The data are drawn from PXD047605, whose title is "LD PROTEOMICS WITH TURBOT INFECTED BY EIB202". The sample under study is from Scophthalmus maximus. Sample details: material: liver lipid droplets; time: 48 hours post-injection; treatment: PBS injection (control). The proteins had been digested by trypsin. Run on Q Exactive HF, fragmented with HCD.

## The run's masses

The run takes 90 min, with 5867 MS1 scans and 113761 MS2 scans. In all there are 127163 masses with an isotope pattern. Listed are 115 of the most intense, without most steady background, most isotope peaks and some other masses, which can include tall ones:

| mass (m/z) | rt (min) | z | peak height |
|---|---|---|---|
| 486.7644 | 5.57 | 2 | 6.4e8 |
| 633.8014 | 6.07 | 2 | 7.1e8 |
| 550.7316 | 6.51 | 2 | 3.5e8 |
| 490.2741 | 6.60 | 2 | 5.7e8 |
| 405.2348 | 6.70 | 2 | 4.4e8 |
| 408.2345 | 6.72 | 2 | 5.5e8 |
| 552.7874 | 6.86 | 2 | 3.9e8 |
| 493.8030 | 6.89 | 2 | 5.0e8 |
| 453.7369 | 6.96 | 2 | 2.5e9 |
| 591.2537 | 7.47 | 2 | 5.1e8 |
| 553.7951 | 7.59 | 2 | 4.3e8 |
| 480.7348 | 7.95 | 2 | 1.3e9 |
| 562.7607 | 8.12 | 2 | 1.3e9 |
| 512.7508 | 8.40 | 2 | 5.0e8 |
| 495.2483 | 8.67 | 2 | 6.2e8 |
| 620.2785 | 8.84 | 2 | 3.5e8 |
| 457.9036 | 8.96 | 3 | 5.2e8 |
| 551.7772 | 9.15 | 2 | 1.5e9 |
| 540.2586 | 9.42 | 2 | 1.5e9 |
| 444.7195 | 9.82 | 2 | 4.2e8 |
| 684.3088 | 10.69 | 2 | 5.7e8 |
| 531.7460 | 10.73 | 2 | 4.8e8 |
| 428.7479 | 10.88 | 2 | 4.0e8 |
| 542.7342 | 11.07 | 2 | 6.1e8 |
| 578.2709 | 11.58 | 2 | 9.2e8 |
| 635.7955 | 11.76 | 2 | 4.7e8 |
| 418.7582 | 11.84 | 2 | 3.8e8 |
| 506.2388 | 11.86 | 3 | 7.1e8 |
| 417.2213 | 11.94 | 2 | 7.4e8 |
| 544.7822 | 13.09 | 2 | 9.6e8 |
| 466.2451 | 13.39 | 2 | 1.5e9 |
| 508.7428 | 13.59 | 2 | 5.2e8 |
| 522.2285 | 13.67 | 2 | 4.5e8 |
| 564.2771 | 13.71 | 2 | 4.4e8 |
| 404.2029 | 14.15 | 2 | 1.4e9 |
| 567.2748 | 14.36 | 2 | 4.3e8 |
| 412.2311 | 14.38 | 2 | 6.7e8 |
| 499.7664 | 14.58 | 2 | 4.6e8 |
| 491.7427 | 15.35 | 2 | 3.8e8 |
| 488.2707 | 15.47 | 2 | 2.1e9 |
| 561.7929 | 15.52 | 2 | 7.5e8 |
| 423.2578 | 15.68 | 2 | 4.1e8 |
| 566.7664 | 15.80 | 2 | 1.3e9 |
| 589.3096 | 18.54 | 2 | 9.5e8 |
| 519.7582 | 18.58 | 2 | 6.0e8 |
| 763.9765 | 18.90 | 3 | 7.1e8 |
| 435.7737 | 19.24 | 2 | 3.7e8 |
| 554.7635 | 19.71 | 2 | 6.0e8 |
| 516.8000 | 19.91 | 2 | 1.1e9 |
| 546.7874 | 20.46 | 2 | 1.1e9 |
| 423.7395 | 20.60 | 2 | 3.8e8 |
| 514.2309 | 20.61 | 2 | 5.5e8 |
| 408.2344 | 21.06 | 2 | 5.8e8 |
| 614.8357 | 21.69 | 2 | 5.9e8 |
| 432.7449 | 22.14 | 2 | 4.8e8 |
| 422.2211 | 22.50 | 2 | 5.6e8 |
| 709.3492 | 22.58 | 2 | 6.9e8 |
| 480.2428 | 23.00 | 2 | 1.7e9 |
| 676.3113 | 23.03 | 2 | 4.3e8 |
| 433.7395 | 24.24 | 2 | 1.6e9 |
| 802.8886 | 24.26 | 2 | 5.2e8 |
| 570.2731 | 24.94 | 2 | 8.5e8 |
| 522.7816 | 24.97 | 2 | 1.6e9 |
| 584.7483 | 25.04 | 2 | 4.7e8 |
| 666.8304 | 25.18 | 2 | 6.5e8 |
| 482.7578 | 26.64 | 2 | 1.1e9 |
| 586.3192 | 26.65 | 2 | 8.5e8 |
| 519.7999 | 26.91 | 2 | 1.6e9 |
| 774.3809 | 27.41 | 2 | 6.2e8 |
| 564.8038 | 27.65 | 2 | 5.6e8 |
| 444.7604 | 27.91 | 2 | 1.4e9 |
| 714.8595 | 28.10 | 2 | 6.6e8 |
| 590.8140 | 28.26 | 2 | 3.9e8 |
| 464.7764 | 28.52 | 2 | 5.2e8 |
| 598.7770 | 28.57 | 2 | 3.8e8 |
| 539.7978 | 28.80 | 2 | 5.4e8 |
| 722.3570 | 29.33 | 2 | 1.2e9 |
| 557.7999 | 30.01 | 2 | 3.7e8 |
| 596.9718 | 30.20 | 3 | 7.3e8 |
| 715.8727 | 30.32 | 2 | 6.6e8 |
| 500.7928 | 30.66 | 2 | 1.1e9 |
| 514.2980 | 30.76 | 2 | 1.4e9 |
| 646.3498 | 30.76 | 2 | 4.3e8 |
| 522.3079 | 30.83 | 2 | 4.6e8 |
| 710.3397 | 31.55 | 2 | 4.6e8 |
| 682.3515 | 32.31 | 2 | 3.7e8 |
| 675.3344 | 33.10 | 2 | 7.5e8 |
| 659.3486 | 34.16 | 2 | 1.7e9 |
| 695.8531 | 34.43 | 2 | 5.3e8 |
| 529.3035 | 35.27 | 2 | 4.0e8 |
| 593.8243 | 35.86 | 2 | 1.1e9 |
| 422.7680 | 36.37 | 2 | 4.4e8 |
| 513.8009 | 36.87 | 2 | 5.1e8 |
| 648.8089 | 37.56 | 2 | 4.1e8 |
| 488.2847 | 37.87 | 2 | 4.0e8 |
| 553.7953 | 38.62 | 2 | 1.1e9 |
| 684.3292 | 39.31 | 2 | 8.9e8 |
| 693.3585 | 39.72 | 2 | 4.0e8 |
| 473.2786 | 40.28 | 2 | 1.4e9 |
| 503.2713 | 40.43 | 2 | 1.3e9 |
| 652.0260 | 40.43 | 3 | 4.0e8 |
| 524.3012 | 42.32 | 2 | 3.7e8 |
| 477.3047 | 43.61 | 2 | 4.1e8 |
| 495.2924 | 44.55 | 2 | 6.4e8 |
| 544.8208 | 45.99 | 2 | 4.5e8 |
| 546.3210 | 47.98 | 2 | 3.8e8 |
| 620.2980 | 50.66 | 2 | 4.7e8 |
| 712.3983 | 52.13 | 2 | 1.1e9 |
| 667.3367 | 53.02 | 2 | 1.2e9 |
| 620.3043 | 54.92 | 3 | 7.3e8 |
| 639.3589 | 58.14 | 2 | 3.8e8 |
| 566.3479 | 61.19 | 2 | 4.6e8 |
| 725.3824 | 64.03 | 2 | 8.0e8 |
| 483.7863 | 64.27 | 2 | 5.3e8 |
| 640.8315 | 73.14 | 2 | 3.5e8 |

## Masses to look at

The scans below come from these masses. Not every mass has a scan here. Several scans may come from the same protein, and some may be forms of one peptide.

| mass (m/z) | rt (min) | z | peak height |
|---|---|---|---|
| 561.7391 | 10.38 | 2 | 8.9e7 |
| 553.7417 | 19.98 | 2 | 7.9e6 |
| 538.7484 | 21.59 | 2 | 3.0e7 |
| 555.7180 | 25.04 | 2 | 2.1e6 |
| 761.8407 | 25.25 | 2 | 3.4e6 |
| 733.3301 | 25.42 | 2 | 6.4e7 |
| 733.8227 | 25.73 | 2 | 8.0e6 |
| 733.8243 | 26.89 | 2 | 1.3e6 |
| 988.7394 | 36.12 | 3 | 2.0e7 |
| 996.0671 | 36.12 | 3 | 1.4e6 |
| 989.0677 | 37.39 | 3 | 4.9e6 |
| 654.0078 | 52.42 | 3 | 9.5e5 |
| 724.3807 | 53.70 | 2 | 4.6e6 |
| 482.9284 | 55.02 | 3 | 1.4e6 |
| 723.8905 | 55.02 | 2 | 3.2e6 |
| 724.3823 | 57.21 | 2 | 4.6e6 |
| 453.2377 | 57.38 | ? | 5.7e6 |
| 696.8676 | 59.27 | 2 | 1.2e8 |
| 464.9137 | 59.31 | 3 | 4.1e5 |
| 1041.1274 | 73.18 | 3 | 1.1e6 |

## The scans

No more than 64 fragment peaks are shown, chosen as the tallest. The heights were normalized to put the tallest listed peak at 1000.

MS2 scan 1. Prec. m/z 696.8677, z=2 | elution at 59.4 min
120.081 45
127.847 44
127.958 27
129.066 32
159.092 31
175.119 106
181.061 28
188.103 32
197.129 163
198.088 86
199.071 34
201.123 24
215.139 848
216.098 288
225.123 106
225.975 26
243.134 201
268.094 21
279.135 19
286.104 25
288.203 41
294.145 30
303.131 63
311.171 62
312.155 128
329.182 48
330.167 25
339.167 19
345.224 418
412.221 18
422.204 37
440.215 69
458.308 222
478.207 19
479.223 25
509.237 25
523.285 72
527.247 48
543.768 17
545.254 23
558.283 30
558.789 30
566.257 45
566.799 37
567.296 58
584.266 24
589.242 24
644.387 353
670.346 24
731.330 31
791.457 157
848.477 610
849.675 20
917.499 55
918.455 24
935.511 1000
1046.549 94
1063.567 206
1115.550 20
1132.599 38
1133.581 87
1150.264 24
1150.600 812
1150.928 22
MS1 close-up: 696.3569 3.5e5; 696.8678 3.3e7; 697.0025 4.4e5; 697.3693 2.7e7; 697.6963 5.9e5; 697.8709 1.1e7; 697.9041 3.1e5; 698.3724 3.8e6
Peak assignments:
120.081 → F immonium
159.092 → W immonium
175.119 → y1
188.103 → internal SQ-CO
198.088 → internal SQ-H2O
201.123 → internal IS
215.139 → a2
216.098 → internal SQ
225.123 → b2-H2O
243.134 → b2
288.203 → y2
303.131 → internal SQS
311.171 → internal ISQ-H2O
312.155 → b3-H2O
329.182 → internal ISQ
330.167 → b3
345.224 → y3
440.215 → b4-H2O
458.308 → y4
478.207 → internal SGFW
523.285 → y9-H2O(2+)
527.247 → b5-H2O
545.254 → b5
566.799 → y10-H2O(2+)
584.266 → b6-H2O
644.387 → y5
731.330 → b7-H2O
791.457 → y6
848.477 → y7
917.499 → y8-H2O
935.511 → y8
1046.549 → y9-NH3
1063.567 → y9
1132.599 → y10-H2O
1133.581 → y10-NH3
1150.600 → y10
Peptide: EISQSGFWIGLR, probability 99%
Protein: Putative CD209 antigen-like protein 2 (SMAX5B_000488, A0A2U9CLI8)

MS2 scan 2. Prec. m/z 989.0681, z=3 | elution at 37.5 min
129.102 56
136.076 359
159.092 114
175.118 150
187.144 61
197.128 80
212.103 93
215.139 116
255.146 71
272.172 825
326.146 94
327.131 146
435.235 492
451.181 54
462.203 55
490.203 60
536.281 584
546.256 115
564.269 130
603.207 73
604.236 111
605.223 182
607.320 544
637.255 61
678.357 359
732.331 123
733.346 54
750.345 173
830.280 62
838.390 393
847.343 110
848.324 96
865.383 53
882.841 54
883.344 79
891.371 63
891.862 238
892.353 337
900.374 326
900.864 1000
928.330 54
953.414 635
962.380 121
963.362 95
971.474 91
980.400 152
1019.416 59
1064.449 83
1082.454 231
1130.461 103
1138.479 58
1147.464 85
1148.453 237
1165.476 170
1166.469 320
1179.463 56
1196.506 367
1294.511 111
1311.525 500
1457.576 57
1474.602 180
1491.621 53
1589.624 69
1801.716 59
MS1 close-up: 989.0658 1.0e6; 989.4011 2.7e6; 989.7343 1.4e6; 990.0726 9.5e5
Peak assignments:
136.076 → Y immonium
159.092 → W immonium
175.118 → y1
187.144 → a2
197.128 → b2-H2O
212.103 → internal PN
215.139 → b2
255.146 → y2-NH3
272.172 → y2
326.146 → internal PNN
435.235 → y3
451.181 → internal TEGY
536.281 → y4
546.256 → b5-H2O
564.269 → b5
604.236 → internal PNNYD
607.320 → y5
678.357 → y6
732.331 → b6-H2O
750.345 → b6
838.390 → y7
865.383 → b7
891.371 → y15-H2O(2+)
891.862 → y15-NH3(2+)
900.374 → y15(2+)
953.414 → y8
962.380 → b8-H2O
963.362 → b8-NH3
980.400 → b8
1019.416 → b9-H2O
1064.449 → y9-H2O
1082.454 → y9
1148.453 → b10-H2O
1166.469 → b10
1179.463 → y10-NH3
1196.506 → y10
1294.511 → y11-NH3
1311.525 → y11
1457.576 → y12-NH3
1474.602 → y12
1491.621 → b13
Peptide: LTEGYWN[Deamidated]DGEPNNYDNEDC[Carbamidomethyl]AATYPR, probability 55%; or LTEGYWNDGEPNN[Deamidated]YDNEDC[Carbamidomethyl]AATYPR, probability 35%; or LTEGYWNDGEPN[Deamidated]NYDNEDC[Carbamidomethyl]AATYPR, probability 5%
Protein: Putative CD209 antigen-like protein 2 (SMAX5B_000488, A0A2U9CLI8)

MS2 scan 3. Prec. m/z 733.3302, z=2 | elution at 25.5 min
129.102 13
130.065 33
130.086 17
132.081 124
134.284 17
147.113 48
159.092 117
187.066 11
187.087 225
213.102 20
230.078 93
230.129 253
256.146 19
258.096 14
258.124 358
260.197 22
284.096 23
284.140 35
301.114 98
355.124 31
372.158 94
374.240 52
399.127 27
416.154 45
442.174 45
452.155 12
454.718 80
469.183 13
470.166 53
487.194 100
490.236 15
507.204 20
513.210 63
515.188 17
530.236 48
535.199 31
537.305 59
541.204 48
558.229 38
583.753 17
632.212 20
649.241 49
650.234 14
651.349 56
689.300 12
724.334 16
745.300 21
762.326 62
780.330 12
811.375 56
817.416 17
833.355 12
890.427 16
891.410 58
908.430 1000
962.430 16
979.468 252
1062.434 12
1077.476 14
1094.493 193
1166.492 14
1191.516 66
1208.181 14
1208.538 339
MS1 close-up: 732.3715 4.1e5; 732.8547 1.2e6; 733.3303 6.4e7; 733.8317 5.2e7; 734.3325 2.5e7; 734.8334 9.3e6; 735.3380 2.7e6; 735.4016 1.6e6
Peak assignments:
129.102 → y1-H2O
130.086 → y1-NH3
147.113 → y1
159.092 → W immonium
230.078 → internal ND
230.129 → a2
258.124 → b2
260.197 → y2
301.114 → internal NDA
374.240 → y3
416.154 → internal WND
454.718 → y7(2+)
469.183 → b4-H2O
470.166 → b4-NH3
487.194 → b4
490.236 → y8(2+)
530.236 → a5
535.199 → internal PC[Carbamidomethyl]NY
537.305 → y4
541.204 → b5-NH3
558.229 → b5
649.241 → internal PC[Carbamidomethyl]NYN
651.349 → y5
689.300 → y11-NH3(2+)
762.326 → internal PC[Carbamidomethyl]NYNL
811.375 → y6
891.410 → y7-NH3
908.430 → y7
979.468 → y8
1077.476 → y9-NH3
1094.493 → y9
1191.516 → y10-NH3
1208.538 → y10
Peptide: AWNDAPC[Carbamidomethyl]NYNLK, probability 99%
Protein: Putative CD209 antigen-like protein 2 (SMAX5B_000488, A0A2U9CLI8)

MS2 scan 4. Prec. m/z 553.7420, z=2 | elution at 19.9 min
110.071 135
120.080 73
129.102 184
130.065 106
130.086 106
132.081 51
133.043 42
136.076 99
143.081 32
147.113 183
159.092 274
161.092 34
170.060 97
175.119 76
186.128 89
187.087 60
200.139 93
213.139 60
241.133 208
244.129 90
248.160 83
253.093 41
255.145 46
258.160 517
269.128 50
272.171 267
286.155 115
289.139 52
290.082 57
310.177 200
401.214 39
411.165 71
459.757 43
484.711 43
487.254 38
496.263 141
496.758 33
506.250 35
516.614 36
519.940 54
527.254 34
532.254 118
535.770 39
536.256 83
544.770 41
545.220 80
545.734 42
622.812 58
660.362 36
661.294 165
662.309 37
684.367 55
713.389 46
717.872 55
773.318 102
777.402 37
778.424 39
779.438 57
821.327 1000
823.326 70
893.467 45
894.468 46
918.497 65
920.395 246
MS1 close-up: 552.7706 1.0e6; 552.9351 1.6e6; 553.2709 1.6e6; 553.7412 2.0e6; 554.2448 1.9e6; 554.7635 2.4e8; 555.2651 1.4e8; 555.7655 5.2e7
Peak assignments:
133.043 → C(cam) immonium
159.092 → W immonium
175.119 → y1
255.145 → y2-NH3
258.160 → a2
272.171 → y2
286.155 → b2
290.082 → internal C[Carbamidomethyl]E
401.214 → y3
411.165 → y6(2+)
532.254 → y4
661.294 → y5
821.327 → y6
920.395 → y7
Peptide: WVC[Carbamidomethyl]EMEPR, probability 99%
Protein: Putative CD209 antigen-like protein 2 (SMAX5B_000488, A0A2U9CLI8)

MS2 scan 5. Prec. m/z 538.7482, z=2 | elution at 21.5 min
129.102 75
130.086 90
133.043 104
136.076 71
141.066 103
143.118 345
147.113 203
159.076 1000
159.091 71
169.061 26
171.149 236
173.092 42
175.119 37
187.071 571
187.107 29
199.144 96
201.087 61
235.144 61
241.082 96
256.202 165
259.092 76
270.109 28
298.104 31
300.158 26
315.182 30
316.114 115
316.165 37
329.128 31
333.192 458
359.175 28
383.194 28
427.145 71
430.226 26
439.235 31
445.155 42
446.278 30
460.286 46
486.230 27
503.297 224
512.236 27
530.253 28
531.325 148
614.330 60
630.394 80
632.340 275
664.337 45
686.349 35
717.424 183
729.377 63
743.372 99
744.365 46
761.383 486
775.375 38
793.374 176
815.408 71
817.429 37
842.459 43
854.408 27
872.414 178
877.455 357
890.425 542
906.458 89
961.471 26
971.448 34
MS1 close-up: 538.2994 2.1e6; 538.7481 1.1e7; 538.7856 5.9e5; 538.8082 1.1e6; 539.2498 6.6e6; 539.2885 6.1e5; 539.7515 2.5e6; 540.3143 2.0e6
Peak assignments:
129.102 → y1-H2O
130.086 → y1-NH3
147.113 → y1
159.076 → a2
159.091 → W immonium
169.061 → b2-H2O
173.092 → internal AE-CO
187.071 → b2
201.087 → internal AE
241.082 → internal EE-H2O
259.092 → internal EE
298.104 → b3-H2O
300.158 → internal EGI
315.182 → y2-H2O
316.114 → b3
316.165 → y2-NH3
333.192 → y2
427.145 → b4-H2O
445.155 → b4
446.278 → y3
503.297 → y4
614.330 → y5-H2O
632.340 → y5
743.372 → y6-H2O
761.383 → y6
872.414 → y7-H2O
890.425 → y7
961.471 → y8
Peptide: DAEEEGIWK, probability 99%
Protein: Putative CD209 antigen-like protein 2 (SMAX5B_000488, A0A2U9CLI8)
Another precursor seems to contribute: VVC[Carbamidomethyl]SVATALR/2 at m/z 538.30, with y1 175.119, b2 199.144, b3 359.175, y4 460.286, y5 531.325, y6 630.394, y7 717.424, y8 877.455

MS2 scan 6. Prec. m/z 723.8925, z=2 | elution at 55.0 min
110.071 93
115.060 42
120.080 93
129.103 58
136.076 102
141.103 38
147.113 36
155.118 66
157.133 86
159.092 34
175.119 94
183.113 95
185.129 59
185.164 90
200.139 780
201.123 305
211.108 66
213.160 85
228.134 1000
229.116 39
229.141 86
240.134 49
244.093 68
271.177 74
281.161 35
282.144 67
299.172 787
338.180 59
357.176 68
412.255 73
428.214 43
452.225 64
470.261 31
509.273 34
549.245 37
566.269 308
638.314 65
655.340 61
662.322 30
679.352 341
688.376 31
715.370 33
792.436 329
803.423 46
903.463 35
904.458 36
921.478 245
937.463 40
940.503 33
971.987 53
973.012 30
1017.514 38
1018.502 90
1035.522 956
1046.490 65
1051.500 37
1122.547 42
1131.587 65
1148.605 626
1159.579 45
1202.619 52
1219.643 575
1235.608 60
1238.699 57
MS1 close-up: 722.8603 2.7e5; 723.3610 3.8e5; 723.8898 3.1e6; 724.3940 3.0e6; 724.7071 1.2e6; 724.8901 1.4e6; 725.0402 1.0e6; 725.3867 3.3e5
Peak assignments:
136.076 → Y immonium
157.133 → internal LA-CO
175.119 → y1
185.129 → internal LA
200.139 → a2
211.108 → b2-NH3
228.134 → b2
244.093 → internal NE
271.177 → a3
281.161 → b3-H2O
282.144 → b3-NH3
299.172 → b3
338.180 → y2
357.176 → internal INE
412.255 → b4
428.214 → internal AINE
452.225 → y3
470.261 → internal INEL
509.273 → b5-NH3
549.245 → y4-NH3
566.269 → y4
638.314 → b6-NH3
655.340 → b6
662.322 → y5-NH3
679.352 → y5
715.370 → precursor-NH3(2+)
792.436 → y6
903.463 → y7-H2O
904.458 → y7-NH3
921.478 → y7
1017.514 → y8-H2O
1018.502 → y8-NH3
1035.522 → y8
1131.587 → y9-NH3
1148.605 → y9
1202.619 → y10-NH3
1219.643 → y10
Peptide: NLAINELINNYR, probability 99%
Protein: Putative CD209 antigen-like protein 2 (SMAX5B_000488, A0A2U9CLI8)

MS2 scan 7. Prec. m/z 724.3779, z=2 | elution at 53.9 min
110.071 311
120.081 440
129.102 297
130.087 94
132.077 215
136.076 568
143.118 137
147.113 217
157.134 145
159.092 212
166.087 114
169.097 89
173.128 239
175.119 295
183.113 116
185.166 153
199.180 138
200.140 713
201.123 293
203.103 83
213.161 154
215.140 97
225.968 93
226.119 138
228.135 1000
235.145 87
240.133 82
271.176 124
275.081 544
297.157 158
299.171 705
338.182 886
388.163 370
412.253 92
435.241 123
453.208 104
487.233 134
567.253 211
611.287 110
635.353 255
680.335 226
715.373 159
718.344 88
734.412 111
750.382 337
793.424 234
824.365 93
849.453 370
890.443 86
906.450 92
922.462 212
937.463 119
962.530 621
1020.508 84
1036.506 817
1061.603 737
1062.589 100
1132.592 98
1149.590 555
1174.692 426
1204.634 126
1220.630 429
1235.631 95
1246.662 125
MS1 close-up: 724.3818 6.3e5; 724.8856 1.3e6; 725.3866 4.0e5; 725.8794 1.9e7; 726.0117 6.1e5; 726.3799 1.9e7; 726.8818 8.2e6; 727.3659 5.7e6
Against scan 6, this peptide measures about 0.97 Da heavier. The peaks in common include scan 6's b2, b3, b4, y1 and y2. Moved by the same mass: scan 6's y3 to 453.208, y4 to 567.253, y5 to 680.335, y6 to 793.424, y7 to 922.462.
Peak assignments:
136.076 → Y immonium
175.119 → y1
200.140 → a2
228.135 → b2
271.176 → a3
299.171 → b3
338.182 → y2
412.253 → b4
453.208 → y3
567.253 → y4
680.335 → y5
715.373 → precursor-H2O(2+)
793.424 → y6
922.462 → y7
1036.506 → y8
1149.590 → y9
1220.630 → y10
Peptide: NLAINELINN[Deamidated]YR, probability 98%
Protein: Putative CD209 antigen-like protein 2 (SMAX5B_000488, A0A2U9CLI8)

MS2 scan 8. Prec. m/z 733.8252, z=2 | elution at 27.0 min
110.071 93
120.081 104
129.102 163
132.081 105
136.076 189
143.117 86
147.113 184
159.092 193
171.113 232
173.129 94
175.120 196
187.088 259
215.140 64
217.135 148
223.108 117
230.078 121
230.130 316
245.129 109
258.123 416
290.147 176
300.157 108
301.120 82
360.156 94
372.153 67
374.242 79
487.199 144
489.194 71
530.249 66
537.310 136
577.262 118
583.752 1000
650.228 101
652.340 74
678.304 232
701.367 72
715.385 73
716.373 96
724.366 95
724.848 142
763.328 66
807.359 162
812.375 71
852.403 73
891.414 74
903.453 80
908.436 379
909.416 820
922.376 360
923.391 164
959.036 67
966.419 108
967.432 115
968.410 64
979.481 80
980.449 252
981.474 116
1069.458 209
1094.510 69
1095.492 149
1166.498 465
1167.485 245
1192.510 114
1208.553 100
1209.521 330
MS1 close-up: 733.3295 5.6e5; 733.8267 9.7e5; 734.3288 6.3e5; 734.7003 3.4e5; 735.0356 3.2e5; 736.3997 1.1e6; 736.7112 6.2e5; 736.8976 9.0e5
Against scan 3, the neutral mass is about 0.99 Da heavier. Recurring here: that scan's b2, b4, y1, y3 and y4. Shifted by that mass: scan 3's y5 to 652.340, y6 to 812.375, y7 to 909.416, y8 to 980.449, y9 to 1095.492.
Peak assignments:
129.102 → y1-H2O
136.076 → Y immonium
147.113 → y1
159.092 → W immonium
230.130 → a2
258.123 → b2
374.242 → y3
487.199 → b4
537.310 → y4
650.228 → internal PC[Carbamidomethyl]N[Deamidated]YN
652.340 → y5
812.375 → y6
909.416 → y7
980.449 → y8
1095.492 → y9
1192.510 → y10-NH3
1209.521 → y10
Peptide: AWNDAPC[Carbamidomethyl]N[Deamidated]YNLK, probability 99%
Protein: Putative CD209 antigen-like protein 2 (SMAX5B_000488, A0A2U9CLI8)

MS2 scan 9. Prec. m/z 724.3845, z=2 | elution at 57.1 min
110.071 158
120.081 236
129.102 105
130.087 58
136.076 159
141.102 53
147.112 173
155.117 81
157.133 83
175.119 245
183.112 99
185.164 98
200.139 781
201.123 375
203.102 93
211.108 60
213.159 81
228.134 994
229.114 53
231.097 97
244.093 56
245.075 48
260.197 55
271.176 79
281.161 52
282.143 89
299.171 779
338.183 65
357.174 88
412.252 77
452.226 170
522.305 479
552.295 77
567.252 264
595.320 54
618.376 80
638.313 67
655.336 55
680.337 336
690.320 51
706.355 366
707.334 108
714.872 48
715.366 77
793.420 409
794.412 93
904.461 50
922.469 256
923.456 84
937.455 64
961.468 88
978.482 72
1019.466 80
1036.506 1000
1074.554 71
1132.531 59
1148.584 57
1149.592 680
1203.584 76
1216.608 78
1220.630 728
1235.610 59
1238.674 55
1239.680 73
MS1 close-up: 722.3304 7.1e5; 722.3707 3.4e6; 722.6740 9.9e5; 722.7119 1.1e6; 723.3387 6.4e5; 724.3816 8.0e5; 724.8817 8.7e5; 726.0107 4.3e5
Same precursor as scan 7, but 3 min later. A modification may sit on another residue here, which would move the fragments between the two sites. Shared peaks include that scan's y2, y4, y5, y6, y7, y8, y9 and y10.
Peak assignments:
136.076 → Y immonium
175.119 → y1
200.139 → a2
211.108 → b2-NH3
228.134 → b2
244.093 → internal NE
271.176 → a3
281.161 → b3-H2O
282.143 → b3-NH3
299.171 → b3
338.183 → y2
357.174 → internal INE
412.252 → b4
452.226 → y3
567.252 → y4
638.313 → b6-NH3
655.336 → b6
680.337 → y5
793.420 → y6
904.461 → y7-H2O
922.469 → y7
1036.506 → y8
1149.592 → y9
1220.630 → y10
Peptide: NLAINELIN[Deamidated]NYR, probability 98%
Protein: Putative CD209 antigen-like protein 2 (SMAX5B_000488, A0A2U9CLI8)

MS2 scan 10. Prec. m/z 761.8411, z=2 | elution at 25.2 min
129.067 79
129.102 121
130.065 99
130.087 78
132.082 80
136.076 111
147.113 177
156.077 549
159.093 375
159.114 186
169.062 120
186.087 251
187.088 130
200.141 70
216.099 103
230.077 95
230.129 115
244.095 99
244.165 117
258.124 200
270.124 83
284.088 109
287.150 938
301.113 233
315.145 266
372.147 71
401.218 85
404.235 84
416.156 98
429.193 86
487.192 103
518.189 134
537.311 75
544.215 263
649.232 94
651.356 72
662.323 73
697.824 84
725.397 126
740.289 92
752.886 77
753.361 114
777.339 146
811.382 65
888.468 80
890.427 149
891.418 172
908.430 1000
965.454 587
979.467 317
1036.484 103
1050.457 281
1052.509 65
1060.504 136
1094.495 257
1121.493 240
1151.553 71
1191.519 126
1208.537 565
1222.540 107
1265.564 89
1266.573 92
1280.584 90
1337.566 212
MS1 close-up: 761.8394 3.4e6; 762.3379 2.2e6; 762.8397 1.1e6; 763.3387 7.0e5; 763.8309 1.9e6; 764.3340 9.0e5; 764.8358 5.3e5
Against scan 3, this peptide measures about 57.02 Da heavier. Shared peaks include scan 3's y1, y6, y7, y8, y9 and y10. Shifted by that mass: scan 3's b2 to 315.145, b4 to 544.215.
Peak assignments:
129.067 → b1
129.102 → y1-H2O
130.087 → y1-NH3
136.076 → Y immonium
147.113 → y1
159.093 → W immonium
230.077 → internal ND
287.150 → a2
301.113 → internal NDA
315.145 → b2
416.156 → internal WND
429.193 → b3
487.192 → internal WNDA
544.215 → b4
811.382 → y6
908.430 → y7
979.467 → y8
1094.495 → y9
1191.519 → y10-NH3
1208.537 → y10
Peptide: [Carbamidomethyl]-AWNDAPC[Carbamidomethyl]NYNLK, probability 80%; or anything else, probability 20%
Protein: Putative CD209 antigen-like protein 2 (SMAX5B_000488, A0A2U9CLI8), if the peptide is right

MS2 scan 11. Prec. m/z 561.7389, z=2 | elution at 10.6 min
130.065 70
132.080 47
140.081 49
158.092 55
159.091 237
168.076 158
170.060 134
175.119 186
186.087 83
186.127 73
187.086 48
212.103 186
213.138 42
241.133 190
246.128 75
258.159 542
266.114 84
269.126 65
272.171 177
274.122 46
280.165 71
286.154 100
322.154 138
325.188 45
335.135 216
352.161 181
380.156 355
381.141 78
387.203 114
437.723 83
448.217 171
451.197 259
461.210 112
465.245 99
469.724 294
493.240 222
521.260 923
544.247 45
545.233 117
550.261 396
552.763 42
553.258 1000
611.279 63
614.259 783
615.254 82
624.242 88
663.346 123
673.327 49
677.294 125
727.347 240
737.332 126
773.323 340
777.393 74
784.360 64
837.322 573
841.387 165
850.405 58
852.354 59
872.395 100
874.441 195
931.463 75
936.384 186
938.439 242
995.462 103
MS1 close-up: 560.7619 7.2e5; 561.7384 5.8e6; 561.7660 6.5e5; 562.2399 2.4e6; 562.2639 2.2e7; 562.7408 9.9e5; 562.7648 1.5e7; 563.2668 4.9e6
Relative to scan 4, this peptide measures about 15.99 Da heavier. Recurring here: scan 4's b2, y1 and y2. Moved by the same mass: that scan's y5 to 677.294, y6 to 837.322, y7 to 936.384.
Peak assignments:
158.092 → y1-NH3
159.091 → W immonium
175.119 → y1
258.159 → a2
266.114 → y4-NH3(2+)
272.171 → y2
286.154 → b2
677.294 → y5
773.323 → y6-CH4SO
837.322 → y6
872.395 → y7-CH4SO
936.384 → y7
Peptide: WVC[Carbamidomethyl]EM[Oxidation]EPR, probability 99%
Protein: Putative CD209 antigen-like protein 2 (SMAX5B_000488, A0A2U9CLI8)
Another precursor seems to contribute: QGPNIYEM[Oxidation]R/2 at m/z 562.26, with b2 186.087, y2 322.154, y3 451.197, y4 614.259, b6 673.327, y5 727.347, y6 841.387, y7 938.439, y8 995.462

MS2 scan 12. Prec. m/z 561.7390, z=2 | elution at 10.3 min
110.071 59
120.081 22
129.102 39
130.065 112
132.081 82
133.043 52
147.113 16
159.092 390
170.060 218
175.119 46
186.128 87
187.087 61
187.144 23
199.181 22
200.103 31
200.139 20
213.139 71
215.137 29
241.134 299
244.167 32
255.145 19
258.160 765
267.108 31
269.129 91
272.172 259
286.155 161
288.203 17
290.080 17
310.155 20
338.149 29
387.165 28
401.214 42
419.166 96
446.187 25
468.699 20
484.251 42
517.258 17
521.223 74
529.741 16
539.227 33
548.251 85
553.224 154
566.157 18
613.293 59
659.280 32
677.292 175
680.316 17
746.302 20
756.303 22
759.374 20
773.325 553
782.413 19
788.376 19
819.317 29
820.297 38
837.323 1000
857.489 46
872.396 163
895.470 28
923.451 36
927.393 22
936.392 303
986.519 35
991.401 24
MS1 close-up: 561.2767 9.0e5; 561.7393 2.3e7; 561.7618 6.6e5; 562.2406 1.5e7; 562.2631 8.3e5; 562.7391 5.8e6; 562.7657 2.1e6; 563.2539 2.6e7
The same precursor as scan 11 and at about the same time. Shared peaks include that scan's b2, y1, y2, y5, y6 and y7.
Peak assignments:
133.043 → C(cam) immonium
159.092 → W immonium
175.119 → y1
255.145 → y2-NH3
258.160 → a2
272.172 → y2
286.155 → b2
290.080 → internal C[Carbamidomethyl]E
387.165 → y6-CH4SO(2+)
401.214 → y3
419.166 → y6(2+)
446.187 → b3
468.699 → y7(2+)
484.251 → y4-CH4SO
529.741 → precursor-CH4SO(2+)
548.251 → y4
553.224 → precursor-NH3(2+)
566.157 → internal C[Carbamidomethyl]EM[Oxidation]E
613.293 → y5-CH4SO
659.280 → y5-H2O
677.292 → y5
773.325 → y6-CH4SO
819.317 → y6-H2O
820.297 → y6-NH3
837.323 → y6
872.396 → y7-CH4SO
936.392 → y7
Peptide: WVC[Carbamidomethyl]EM[Oxidation]EPR, probability 99%
Protein: Putative CD209 antigen-like protein 2 (SMAX5B_000488, A0A2U9CLI8)

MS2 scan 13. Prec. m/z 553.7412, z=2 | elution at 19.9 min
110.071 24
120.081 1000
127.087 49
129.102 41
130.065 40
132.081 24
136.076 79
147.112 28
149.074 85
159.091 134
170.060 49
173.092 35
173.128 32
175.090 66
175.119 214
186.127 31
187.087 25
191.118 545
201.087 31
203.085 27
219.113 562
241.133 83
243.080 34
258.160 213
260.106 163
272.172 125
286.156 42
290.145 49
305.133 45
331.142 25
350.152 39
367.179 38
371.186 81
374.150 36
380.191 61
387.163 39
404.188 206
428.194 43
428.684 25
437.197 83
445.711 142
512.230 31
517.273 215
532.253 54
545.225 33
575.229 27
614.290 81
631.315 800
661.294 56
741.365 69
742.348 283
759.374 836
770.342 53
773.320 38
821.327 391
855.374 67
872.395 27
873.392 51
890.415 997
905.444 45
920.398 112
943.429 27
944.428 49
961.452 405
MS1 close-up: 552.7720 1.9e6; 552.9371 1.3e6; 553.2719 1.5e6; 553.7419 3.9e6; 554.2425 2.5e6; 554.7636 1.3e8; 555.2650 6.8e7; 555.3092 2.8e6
The same precursor as scan 4 and at about the same time. Recurring here: that scan's b2, y1, y2, y4, y5, y6 and y7.
Peak assignments:
159.091 → W immonium
175.119 → y1
258.160 → a2
272.172 → y2
286.156 → b2
532.253 → y4
545.225 → precursor-NH3(2+)
575.229 → b4
661.294 → y5
821.327 → y6
920.398 → y7
Peptide: WVC[Carbamidomethyl]EMEPR, probability 90%
Protein: Putative CD209 antigen-like protein 2 (SMAX5B_000488, A0A2U9CLI8)

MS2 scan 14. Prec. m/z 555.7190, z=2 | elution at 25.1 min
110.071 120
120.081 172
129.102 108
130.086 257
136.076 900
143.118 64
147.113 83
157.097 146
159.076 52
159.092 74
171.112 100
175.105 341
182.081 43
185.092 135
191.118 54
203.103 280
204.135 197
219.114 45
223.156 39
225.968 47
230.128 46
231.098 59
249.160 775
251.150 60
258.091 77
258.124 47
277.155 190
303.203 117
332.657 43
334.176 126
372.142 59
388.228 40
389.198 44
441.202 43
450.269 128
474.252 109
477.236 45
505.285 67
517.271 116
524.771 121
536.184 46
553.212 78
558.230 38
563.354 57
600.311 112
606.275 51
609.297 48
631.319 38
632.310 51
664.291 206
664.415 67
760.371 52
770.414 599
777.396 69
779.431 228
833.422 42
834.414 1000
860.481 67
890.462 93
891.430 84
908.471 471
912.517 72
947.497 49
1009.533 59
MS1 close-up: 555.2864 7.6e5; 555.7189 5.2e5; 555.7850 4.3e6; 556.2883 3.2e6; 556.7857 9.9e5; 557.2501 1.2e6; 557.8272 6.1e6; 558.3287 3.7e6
Peak assignments:
136.076 → Y immonium
159.092 → W immonium
182.081 → y1
230.128 → a2
258.124 → b2
536.184 → y4-NH3
553.212 → y4
558.230 → b5
Peptide: AWNDAPC[Carbamidomethyl]NY, probability 25%; or anything else, probability 75%
Protein: Putative CD209 antigen-like protein 2 (SMAX5B_000488, A0A2U9CLI8), if the peptide is right

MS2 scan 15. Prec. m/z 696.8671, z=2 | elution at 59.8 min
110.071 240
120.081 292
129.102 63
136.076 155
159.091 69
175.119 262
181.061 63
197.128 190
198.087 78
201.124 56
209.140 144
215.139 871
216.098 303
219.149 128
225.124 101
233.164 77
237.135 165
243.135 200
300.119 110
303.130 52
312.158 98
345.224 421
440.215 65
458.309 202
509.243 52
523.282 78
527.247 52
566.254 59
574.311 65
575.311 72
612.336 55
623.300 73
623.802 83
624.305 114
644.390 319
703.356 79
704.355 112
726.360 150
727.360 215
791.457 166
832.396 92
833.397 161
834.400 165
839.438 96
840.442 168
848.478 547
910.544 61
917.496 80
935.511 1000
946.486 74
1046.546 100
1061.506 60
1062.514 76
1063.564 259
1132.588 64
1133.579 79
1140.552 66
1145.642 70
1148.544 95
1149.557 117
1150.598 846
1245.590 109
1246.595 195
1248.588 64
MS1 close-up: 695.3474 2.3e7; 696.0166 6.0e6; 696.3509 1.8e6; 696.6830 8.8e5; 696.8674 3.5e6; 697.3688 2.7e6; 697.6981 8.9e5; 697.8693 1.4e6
The same precursor as scan 1 and at about the same time. Shared peaks include scan 1's y3, y4, y5, y6, y7, y8, y9 and y10.
Peak assignments:
120.081 → F immonium
159.091 → W immonium
175.119 → y1
198.087 → internal SQ-H2O
201.124 → internal IS
215.139 → a2
216.098 → internal SQ
225.124 → b2-H2O
243.135 → b2
303.130 → internal SQS
312.158 → b3-H2O
345.224 → y3
440.215 → b4-H2O
458.309 → y4
523.282 → y9-H2O(2+)
527.247 → b5-H2O
644.390 → y5
791.457 → y6
848.478 → y7
917.496 → y8-H2O
935.511 → y8
1046.546 → y9-NH3
1063.564 → y9
1132.588 → y10-H2O
1133.579 → y10-NH3
1150.598 → y10
Peptide: EISQSGFWIGLR, probability 99%
Protein: Putative CD209 antigen-like protein 2 (SMAX5B_000488, A0A2U9CLI8)

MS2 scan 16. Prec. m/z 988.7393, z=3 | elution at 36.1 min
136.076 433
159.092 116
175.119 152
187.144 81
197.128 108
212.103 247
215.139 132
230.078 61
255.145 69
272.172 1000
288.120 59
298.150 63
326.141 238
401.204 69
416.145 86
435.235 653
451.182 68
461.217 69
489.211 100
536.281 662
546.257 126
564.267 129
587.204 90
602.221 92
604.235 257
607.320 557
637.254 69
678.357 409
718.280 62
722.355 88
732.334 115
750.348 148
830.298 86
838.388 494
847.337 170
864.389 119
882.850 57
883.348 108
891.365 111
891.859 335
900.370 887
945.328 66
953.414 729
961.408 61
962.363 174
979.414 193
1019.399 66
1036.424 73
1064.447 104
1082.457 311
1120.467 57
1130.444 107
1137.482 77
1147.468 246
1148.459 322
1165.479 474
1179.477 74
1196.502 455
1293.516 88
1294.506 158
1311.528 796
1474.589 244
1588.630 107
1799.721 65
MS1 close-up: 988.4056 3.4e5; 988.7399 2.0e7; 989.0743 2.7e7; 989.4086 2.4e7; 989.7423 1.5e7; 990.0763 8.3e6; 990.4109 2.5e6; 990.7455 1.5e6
Peak assignments:
136.076 → Y immonium
159.092 → W immonium
175.119 → y1
187.144 → a2
197.128 → b2-H2O
212.103 → internal PN
215.139 → b2
230.078 → internal ND
255.145 → y2-NH3
272.172 → y2
288.120 → internal TEG
401.204 → b4
435.235 → y3
451.182 → internal TEGY
489.211 → internal PNNY
536.281 → y4
546.257 → b5-H2O
564.267 → b5
604.235 → internal PNNYD
607.320 → y5
678.357 → y6
718.280 → internal PNNYDN
722.355 → a6
732.334 → b6-H2O
750.348 → b6
838.388 → y7
864.389 → b7
891.365 → y15-H2O(2+)
891.859 → y15-NH3(2+)
900.370 → y15(2+)
953.414 → y8
961.408 → b8-H2O
979.414 → b8
1064.447 → y9-H2O
1082.457 → y9
1137.482 → a10
1147.468 → b10-H2O
1148.459 → b10-NH3
1165.479 → b10
1179.477 → y10-NH3
1196.502 → y10
1293.516 → y11-H2O
1294.506 → y11-NH3
1311.528 → y11
1474.589 → y12
1588.630 → y13
1799.721 → y15
Peptide: LTEGYWNDGEPNNYDNEDC[Carbamidomethyl]AATYPR, probability 99%
Protein: Putative CD209 antigen-like protein 2 (SMAX5B_000488, A0A2U9CLI8)

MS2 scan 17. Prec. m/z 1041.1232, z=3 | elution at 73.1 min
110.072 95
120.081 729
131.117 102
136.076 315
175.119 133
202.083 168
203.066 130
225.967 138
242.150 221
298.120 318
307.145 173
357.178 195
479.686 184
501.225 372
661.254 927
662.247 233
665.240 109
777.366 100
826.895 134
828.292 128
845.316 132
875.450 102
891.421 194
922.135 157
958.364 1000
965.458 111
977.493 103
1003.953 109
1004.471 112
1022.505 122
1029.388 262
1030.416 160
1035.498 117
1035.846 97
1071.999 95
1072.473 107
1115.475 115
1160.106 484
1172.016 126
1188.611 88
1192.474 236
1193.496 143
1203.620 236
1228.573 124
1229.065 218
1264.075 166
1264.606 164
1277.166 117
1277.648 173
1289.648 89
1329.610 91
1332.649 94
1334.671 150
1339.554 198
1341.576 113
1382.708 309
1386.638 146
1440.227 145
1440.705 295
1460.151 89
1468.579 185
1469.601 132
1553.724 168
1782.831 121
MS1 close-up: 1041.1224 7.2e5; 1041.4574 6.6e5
Peak assignments: -
Peptide: unidentified

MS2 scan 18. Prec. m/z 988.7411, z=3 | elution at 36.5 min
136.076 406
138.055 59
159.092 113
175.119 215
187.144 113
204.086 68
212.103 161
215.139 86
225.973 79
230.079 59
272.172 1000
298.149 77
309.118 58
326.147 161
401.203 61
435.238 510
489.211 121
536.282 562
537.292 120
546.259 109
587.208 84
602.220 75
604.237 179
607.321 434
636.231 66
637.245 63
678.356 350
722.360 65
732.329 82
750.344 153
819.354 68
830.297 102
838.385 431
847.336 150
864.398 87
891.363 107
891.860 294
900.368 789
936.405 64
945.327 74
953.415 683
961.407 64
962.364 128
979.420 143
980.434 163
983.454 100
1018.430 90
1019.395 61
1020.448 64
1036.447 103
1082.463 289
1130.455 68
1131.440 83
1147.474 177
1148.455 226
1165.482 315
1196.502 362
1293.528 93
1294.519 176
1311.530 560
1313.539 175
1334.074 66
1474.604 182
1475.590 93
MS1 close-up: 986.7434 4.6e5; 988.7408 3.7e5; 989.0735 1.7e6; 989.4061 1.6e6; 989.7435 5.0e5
The same precursor as scan 16 and at about the same time. Shared peaks include scan 16's y6, y7, y8, y9, y10, y11, y12 and y15(2+).
Peak assignments:
136.076 → Y immonium
159.092 → W immonium
175.119 → y1
187.144 → a2
212.103 → internal PN
215.139 → b2
230.079 → internal ND
272.172 → y2
326.147 → internal PNN
401.203 → b4
435.238 → y3
489.211 → internal PNNY
536.282 → y4
546.259 → b5-H2O
604.237 → internal PNNYD
607.321 → y5
678.356 → y6
732.329 → b6-H2O
750.344 → b6
838.385 → y7
864.398 → b7
891.363 → y15-H2O(2+)
891.860 → y15-NH3(2+)
900.368 → y15(2+)
953.415 → y8
961.407 → b8-H2O
979.420 → b8
1018.430 → b9-H2O
1036.447 → b9
1082.463 → y9
1147.474 → b10-H2O
1148.455 → b10-NH3
1165.482 → b10
1196.502 → y10
1293.528 → y11-H2O
1294.519 → y11-NH3
1311.530 → y11
1474.604 → y12
Peptide: LTEGYWNDGEPNNYDNEDC[Carbamidomethyl]AATYPR, probability 99%
Protein: Putative CD209 antigen-like protein 2 (SMAX5B_000488, A0A2U9CLI8)

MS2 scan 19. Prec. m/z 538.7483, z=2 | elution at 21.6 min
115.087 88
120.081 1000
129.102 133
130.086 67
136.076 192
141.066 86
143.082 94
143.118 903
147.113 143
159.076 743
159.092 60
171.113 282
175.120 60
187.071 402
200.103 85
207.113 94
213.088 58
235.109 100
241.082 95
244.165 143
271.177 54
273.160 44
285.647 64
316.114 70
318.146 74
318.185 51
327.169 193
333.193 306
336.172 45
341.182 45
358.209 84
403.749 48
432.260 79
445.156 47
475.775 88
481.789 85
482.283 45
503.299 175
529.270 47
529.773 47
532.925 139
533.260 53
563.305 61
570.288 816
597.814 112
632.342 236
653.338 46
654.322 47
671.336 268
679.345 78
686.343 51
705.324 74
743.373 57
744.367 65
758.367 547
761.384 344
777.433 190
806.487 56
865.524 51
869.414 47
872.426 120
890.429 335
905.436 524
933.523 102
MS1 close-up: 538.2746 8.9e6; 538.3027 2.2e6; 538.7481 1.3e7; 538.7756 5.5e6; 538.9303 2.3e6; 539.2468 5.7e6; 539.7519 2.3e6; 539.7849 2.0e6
Same precursor as scan 5 and at about the same time. Shared peaks include scan 5's b3, b4, y1, y2, y4, y5, y6 and y7.
Peak assignments:
129.102 → y1-H2O
130.086 → y1-NH3
147.113 → y1
159.076 → a2
159.092 → W immonium
187.071 → b2
316.114 → b3
333.193 → y2
445.156 → b4
503.299 → y4
632.342 → y5
743.373 → y6-H2O
761.384 → y6
890.429 → y7
Peptide: DAEEEGIWK, probability 99%
Protein: Putative CD209 antigen-like protein 2 (SMAX5B_000488, A0A2U9CLI8)

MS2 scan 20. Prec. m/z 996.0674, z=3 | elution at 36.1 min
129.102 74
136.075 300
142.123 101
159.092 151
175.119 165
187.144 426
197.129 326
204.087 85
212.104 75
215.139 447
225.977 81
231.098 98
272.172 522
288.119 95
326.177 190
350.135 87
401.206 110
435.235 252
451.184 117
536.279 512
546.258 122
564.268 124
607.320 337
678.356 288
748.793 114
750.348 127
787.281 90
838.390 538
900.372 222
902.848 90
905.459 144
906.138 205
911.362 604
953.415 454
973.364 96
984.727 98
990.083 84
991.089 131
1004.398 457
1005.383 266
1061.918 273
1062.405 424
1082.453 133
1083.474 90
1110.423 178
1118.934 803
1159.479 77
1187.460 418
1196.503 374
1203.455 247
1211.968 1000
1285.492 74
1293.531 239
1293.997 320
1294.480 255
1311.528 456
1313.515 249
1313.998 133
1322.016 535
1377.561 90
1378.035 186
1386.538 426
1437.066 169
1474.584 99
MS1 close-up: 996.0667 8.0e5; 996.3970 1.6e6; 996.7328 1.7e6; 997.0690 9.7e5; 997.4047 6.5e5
Relative to scan 18, this peptide measures about 21.98 Da heavier. The peaks in common include that scan's y6, y7, y8, y9, y10, y11, y12 and y15(2+). Shifted by that mass: that scan's b10 to 1187.460.
Peak assignments:
136.075 → Y immonium
159.092 → W immonium
175.119 → y1
187.144 → a2
197.129 → b2-H2O
212.104 → internal PN
215.139 → b2
231.098 → internal TE
272.172 → y2
288.119 → internal TEG
326.177 → b3-H2O
350.135 → internal EGY
401.206 → b4
435.235 → y3
451.184 → internal TEGY
536.279 → y4
546.258 → b5-H2O
564.268 → b5
607.320 → y5
678.356 → y6
750.348 → b6
838.390 → y7
900.372 → y15(2+)
953.415 → y8
1004.398 → y17(2+)
1061.918 → y18(2+)
1082.453 → y9
1110.423 → y19-NH3(2+)
1118.934 → y19(2+)
1187.460 → b10
1196.503 → y10
1203.455 → y20-NH3(2+)
1211.968 → y20(2+)
1293.531 → y11-H2O
1311.528 → y11
1313.515 → y22-NH3(2+)
1322.016 → y22(2+)
1378.035 → y23-NH3(2+)
1386.538 → y23(2+)
1437.066 → y24(2+)
1474.584 → y12
Peptide: LTEGYWNDGEPNNYDNEDC[Carbamidomethyl]AATYPR and a sodium ion in place of a proton (+21.982 Da), position not fixed by the fragments, probability 90%
Protein: Putative CD209 antigen-like protein 2 (SMAX5B_000488, A0A2U9CLI8)

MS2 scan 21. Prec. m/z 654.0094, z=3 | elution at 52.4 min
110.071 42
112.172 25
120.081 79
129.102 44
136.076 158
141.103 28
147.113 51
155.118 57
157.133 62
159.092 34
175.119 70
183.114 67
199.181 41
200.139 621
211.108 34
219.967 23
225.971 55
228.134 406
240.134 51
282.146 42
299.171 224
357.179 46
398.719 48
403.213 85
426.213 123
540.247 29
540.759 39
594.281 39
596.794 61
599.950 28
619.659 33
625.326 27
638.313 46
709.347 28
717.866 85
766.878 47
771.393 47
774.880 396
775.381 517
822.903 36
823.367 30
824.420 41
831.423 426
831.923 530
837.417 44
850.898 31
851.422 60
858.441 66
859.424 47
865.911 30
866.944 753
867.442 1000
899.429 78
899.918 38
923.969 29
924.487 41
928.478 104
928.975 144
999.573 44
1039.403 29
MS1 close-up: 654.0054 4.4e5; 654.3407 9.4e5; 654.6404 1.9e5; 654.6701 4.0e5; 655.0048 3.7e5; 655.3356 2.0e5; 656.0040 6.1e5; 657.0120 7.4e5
Relative to scan 6, this peptide measures about 513.24 Da heavier. Recurring here: that scan's b2, b3 and y1. Shifted by that mass: scan 6's y2 to 851.422 (y6 here).
Peak assignments:
136.076 → Y immonium
175.119 → y1
200.139 → a2
211.108 → b2-NH3
228.134 → b2
282.146 → b3-NH3
299.171 → b3
357.179 → internal INE
403.213 → y3
426.213 → y6(2+)
596.794 → y9(2+)
638.313 → b6-NH3
709.347 → y11-NH3(2+)
717.866 → y11(2+)
774.880 → y12(2+)
775.381 → y12(2+) M+1
822.903 → y13-NH3(2+)
831.423 → y13(2+)
831.923 → y13(2+) M+1
851.422 → y6
858.441 → y14-NH3(2+)
866.944 → y14(2+)
867.442 → y14(2+) M+1
Peptide: NLAINELINNYREPMR, probability 99%
Protein: Putative CD209 antigen-like protein 2 (SMAX5B_000488, A0A2U9CLI8)

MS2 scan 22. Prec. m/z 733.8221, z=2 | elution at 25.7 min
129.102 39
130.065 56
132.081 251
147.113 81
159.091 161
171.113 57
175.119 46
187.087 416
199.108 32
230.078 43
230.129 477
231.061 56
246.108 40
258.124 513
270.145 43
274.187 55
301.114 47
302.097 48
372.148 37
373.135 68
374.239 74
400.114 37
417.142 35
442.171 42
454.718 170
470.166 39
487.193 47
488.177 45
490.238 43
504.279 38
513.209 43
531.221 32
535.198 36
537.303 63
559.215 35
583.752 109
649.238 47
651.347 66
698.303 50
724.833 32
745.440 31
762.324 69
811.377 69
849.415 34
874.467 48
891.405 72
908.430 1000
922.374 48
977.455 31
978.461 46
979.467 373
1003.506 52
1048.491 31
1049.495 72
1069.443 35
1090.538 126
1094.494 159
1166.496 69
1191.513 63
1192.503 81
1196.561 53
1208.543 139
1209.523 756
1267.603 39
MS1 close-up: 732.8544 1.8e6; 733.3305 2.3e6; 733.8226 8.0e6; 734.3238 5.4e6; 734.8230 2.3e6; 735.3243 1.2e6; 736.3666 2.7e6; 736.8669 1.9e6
The same precursor as scan 8. A modification may sit on another residue here, which would move the fragments between the two sites. The peaks in common include scan 8's b2, y1, y3, y4 and y10.
Peak assignments:
129.102 → y1-H2O
147.113 → y1
159.091 → W immonium
230.129 → a2
231.061 → internal N[Deamidated]D
258.124 → b2
302.097 → internal N[Deamidated]DA
374.239 → y3
417.142 → internal WN[Deamidated]D
454.718 → y7(2+)
470.166 → b4-H2O
488.177 → b4
490.238 → y8(2+)
531.221 → a5
535.198 → internal PC[Carbamidomethyl]NY
537.303 → y4
559.215 → b5
649.238 → internal PC[Carbamidomethyl]NYN
651.347 → y5
698.303 → y11(2+)
762.324 → internal PC[Carbamidomethyl]NYNL
811.377 → y6
891.405 → y7-NH3
908.430 → y7
979.467 → y8
1094.494 → y9
1191.513 → y10-H2O
1192.503 → y10-NH3
1209.523 → y10
Peptide: AWN[Deamidated]DAPC[Carbamidomethyl]NYNLK, probability 99%
Protein: Putative CD209 antigen-like protein 2 (SMAX5B_000488, A0A2U9CLI8)

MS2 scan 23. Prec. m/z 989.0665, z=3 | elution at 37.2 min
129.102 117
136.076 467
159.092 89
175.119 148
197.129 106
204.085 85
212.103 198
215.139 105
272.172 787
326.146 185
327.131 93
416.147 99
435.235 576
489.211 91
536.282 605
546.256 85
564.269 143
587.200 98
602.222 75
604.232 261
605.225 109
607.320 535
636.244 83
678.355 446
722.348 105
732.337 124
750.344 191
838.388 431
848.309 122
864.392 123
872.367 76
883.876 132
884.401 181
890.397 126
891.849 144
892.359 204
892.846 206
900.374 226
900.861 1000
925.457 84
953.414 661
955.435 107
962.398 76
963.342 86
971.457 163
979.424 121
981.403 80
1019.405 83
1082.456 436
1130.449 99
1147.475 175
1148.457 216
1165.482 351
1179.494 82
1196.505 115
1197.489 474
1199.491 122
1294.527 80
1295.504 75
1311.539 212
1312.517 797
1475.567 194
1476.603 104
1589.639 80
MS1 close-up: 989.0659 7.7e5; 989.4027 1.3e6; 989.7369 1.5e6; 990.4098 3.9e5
Against scan 18, the neutral mass is about 0.98 Da heavier. Recurring here: that scan's y2, y3, y4, y5, y6, y7, y8 and y9. Moved by the same mass, divided by the ion's charge: that scan's y10 to 1197.489, y11 to 1312.517, y12 to 1475.567, y15(2+) to 900.861.
Peak assignments:
136.076 → Y immonium
159.092 → W immonium
175.119 → y1
197.129 → b2-H2O
212.103 → internal PN
215.139 → b2
272.172 → y2
326.146 → internal PNN
435.235 → y3
489.211 → internal PNNY
536.282 → y4
546.256 → b5-H2O
564.269 → b5
607.320 → y5
678.355 → y6
722.348 → a6
732.337 → b6-H2O
750.344 → b6
838.388 → y7
864.392 → b7
891.849 → y15-H2O(2+)
892.359 → y15-NH3(2+)
900.861 → y15(2+)
953.414 → y8
962.398 → b8-NH3
979.424 → b8
1019.405 → b9-NH3
1082.456 → y9
1147.475 → b10-H2O
1148.457 → b10-NH3
1165.482 → b10
1197.489 → y10
1312.517 → y11
1475.567 → y12
1589.639 → y13
Peptide: LTEGYWNDGEPNNYDN[Deamidated]EDC[Carbamidomethyl]AATYPR, probability 98%
Protein: Putative CD209 antigen-like protein 2 (SMAX5B_000488, A0A2U9CLI8)

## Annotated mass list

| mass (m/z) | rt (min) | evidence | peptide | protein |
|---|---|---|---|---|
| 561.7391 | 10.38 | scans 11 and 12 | WVC[Carbamidomethyl]EM[Oxidation]EPR | Putative CD209 antigen-like protein 2 (A0A2U9CLI8) |
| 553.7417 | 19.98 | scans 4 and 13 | WVC[Carbamidomethyl]EMEPR | Putative CD209 antigen-like protein 2 (A0A2U9CLI8) |
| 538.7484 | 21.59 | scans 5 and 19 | DAEEEGIWK | Putative CD209 antigen-like protein 2 (A0A2U9CLI8) |
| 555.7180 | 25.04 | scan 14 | AWNDAPC[Carbamidomethyl]NY (only a guess) | Putative CD209 antigen-like protein 2 (A0A2U9CLI8), if the peptide is right |
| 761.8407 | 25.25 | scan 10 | [Carbamidomethyl]-AWNDAPC[Carbamidomethyl]NYNLK (uncertain) | Putative CD209 antigen-like protein 2 (A0A2U9CLI8), if the peptide is right |
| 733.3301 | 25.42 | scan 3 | AWNDAPC[Carbamidomethyl]NYNLK | Putative CD209 antigen-like protein 2 (A0A2U9CLI8) |
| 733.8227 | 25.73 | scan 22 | AWN[Deamidated]DAPC[Carbamidomethyl]NYNLK | Putative CD209 antigen-like protein 2 (A0A2U9CLI8) |
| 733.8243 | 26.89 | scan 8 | AWNDAPC[Carbamidomethyl]N[Deamidated]YNLK | Putative CD209 antigen-like protein 2 (A0A2U9CLI8) |
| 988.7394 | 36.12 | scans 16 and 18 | LTEGYWNDGEPNNYDNEDC[Carbamidomethyl]AATYPR | Putative CD209 antigen-like protein 2 (A0A2U9CLI8) |
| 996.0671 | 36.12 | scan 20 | LTEGYWNDGEPNNYDNEDC[Carbamidomethyl]AATYPR and a sodium ion in place of a proton (+21.982 Da), position not fixed by the fragments | Putative CD209 antigen-like protein 2 (A0A2U9CLI8) |
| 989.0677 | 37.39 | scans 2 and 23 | LTEGYWNDGEPNNYDN[Deamidated]EDC[Carbamidomethyl]AATYPR | Putative CD209 antigen-like protein 2 (A0A2U9CLI8) |
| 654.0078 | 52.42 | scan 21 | NLAINELINNYREPMR | Putative CD209 antigen-like protein 2 (A0A2U9CLI8) |
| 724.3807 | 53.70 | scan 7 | NLAINELINN[Deamidated]YR | Putative CD209 antigen-like protein 2 (A0A2U9CLI8) |
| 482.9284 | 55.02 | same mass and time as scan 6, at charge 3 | NLAINELINNYR | Putative CD209 antigen-like protein 2 (A0A2U9CLI8) |
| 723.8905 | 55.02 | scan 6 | NLAINELINNYR | Putative CD209 antigen-like protein 2 (A0A2U9CLI8) |
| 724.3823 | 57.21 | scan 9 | NLAINELIN[Deamidated]NYR | Putative CD209 antigen-like protein 2 (A0A2U9CLI8) |
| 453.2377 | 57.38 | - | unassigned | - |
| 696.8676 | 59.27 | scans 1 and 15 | EISQSGFWIGLR | Putative CD209 antigen-like protein 2 (A0A2U9CLI8) |
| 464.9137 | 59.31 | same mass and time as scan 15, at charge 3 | EISQSGFWIGLR | Putative CD209 antigen-like protein 2 (A0A2U9CLI8) |
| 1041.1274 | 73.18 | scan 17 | unassigned | - |

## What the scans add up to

- Scans 1, 2, 3, 4, 5, 6, 7, 8, 9, 11, 12, 13, 15, 16, 18, 19, 20, 21, 22 and 23: 7 peptides of Putative CD209 antigen-like protein 2 (SMAX5B_000488, A0A2U9CLI8). These scans cover residues 422-458, 465-489 and 495-514 of its 517 residues. Scans 10 and 14 may belong here too.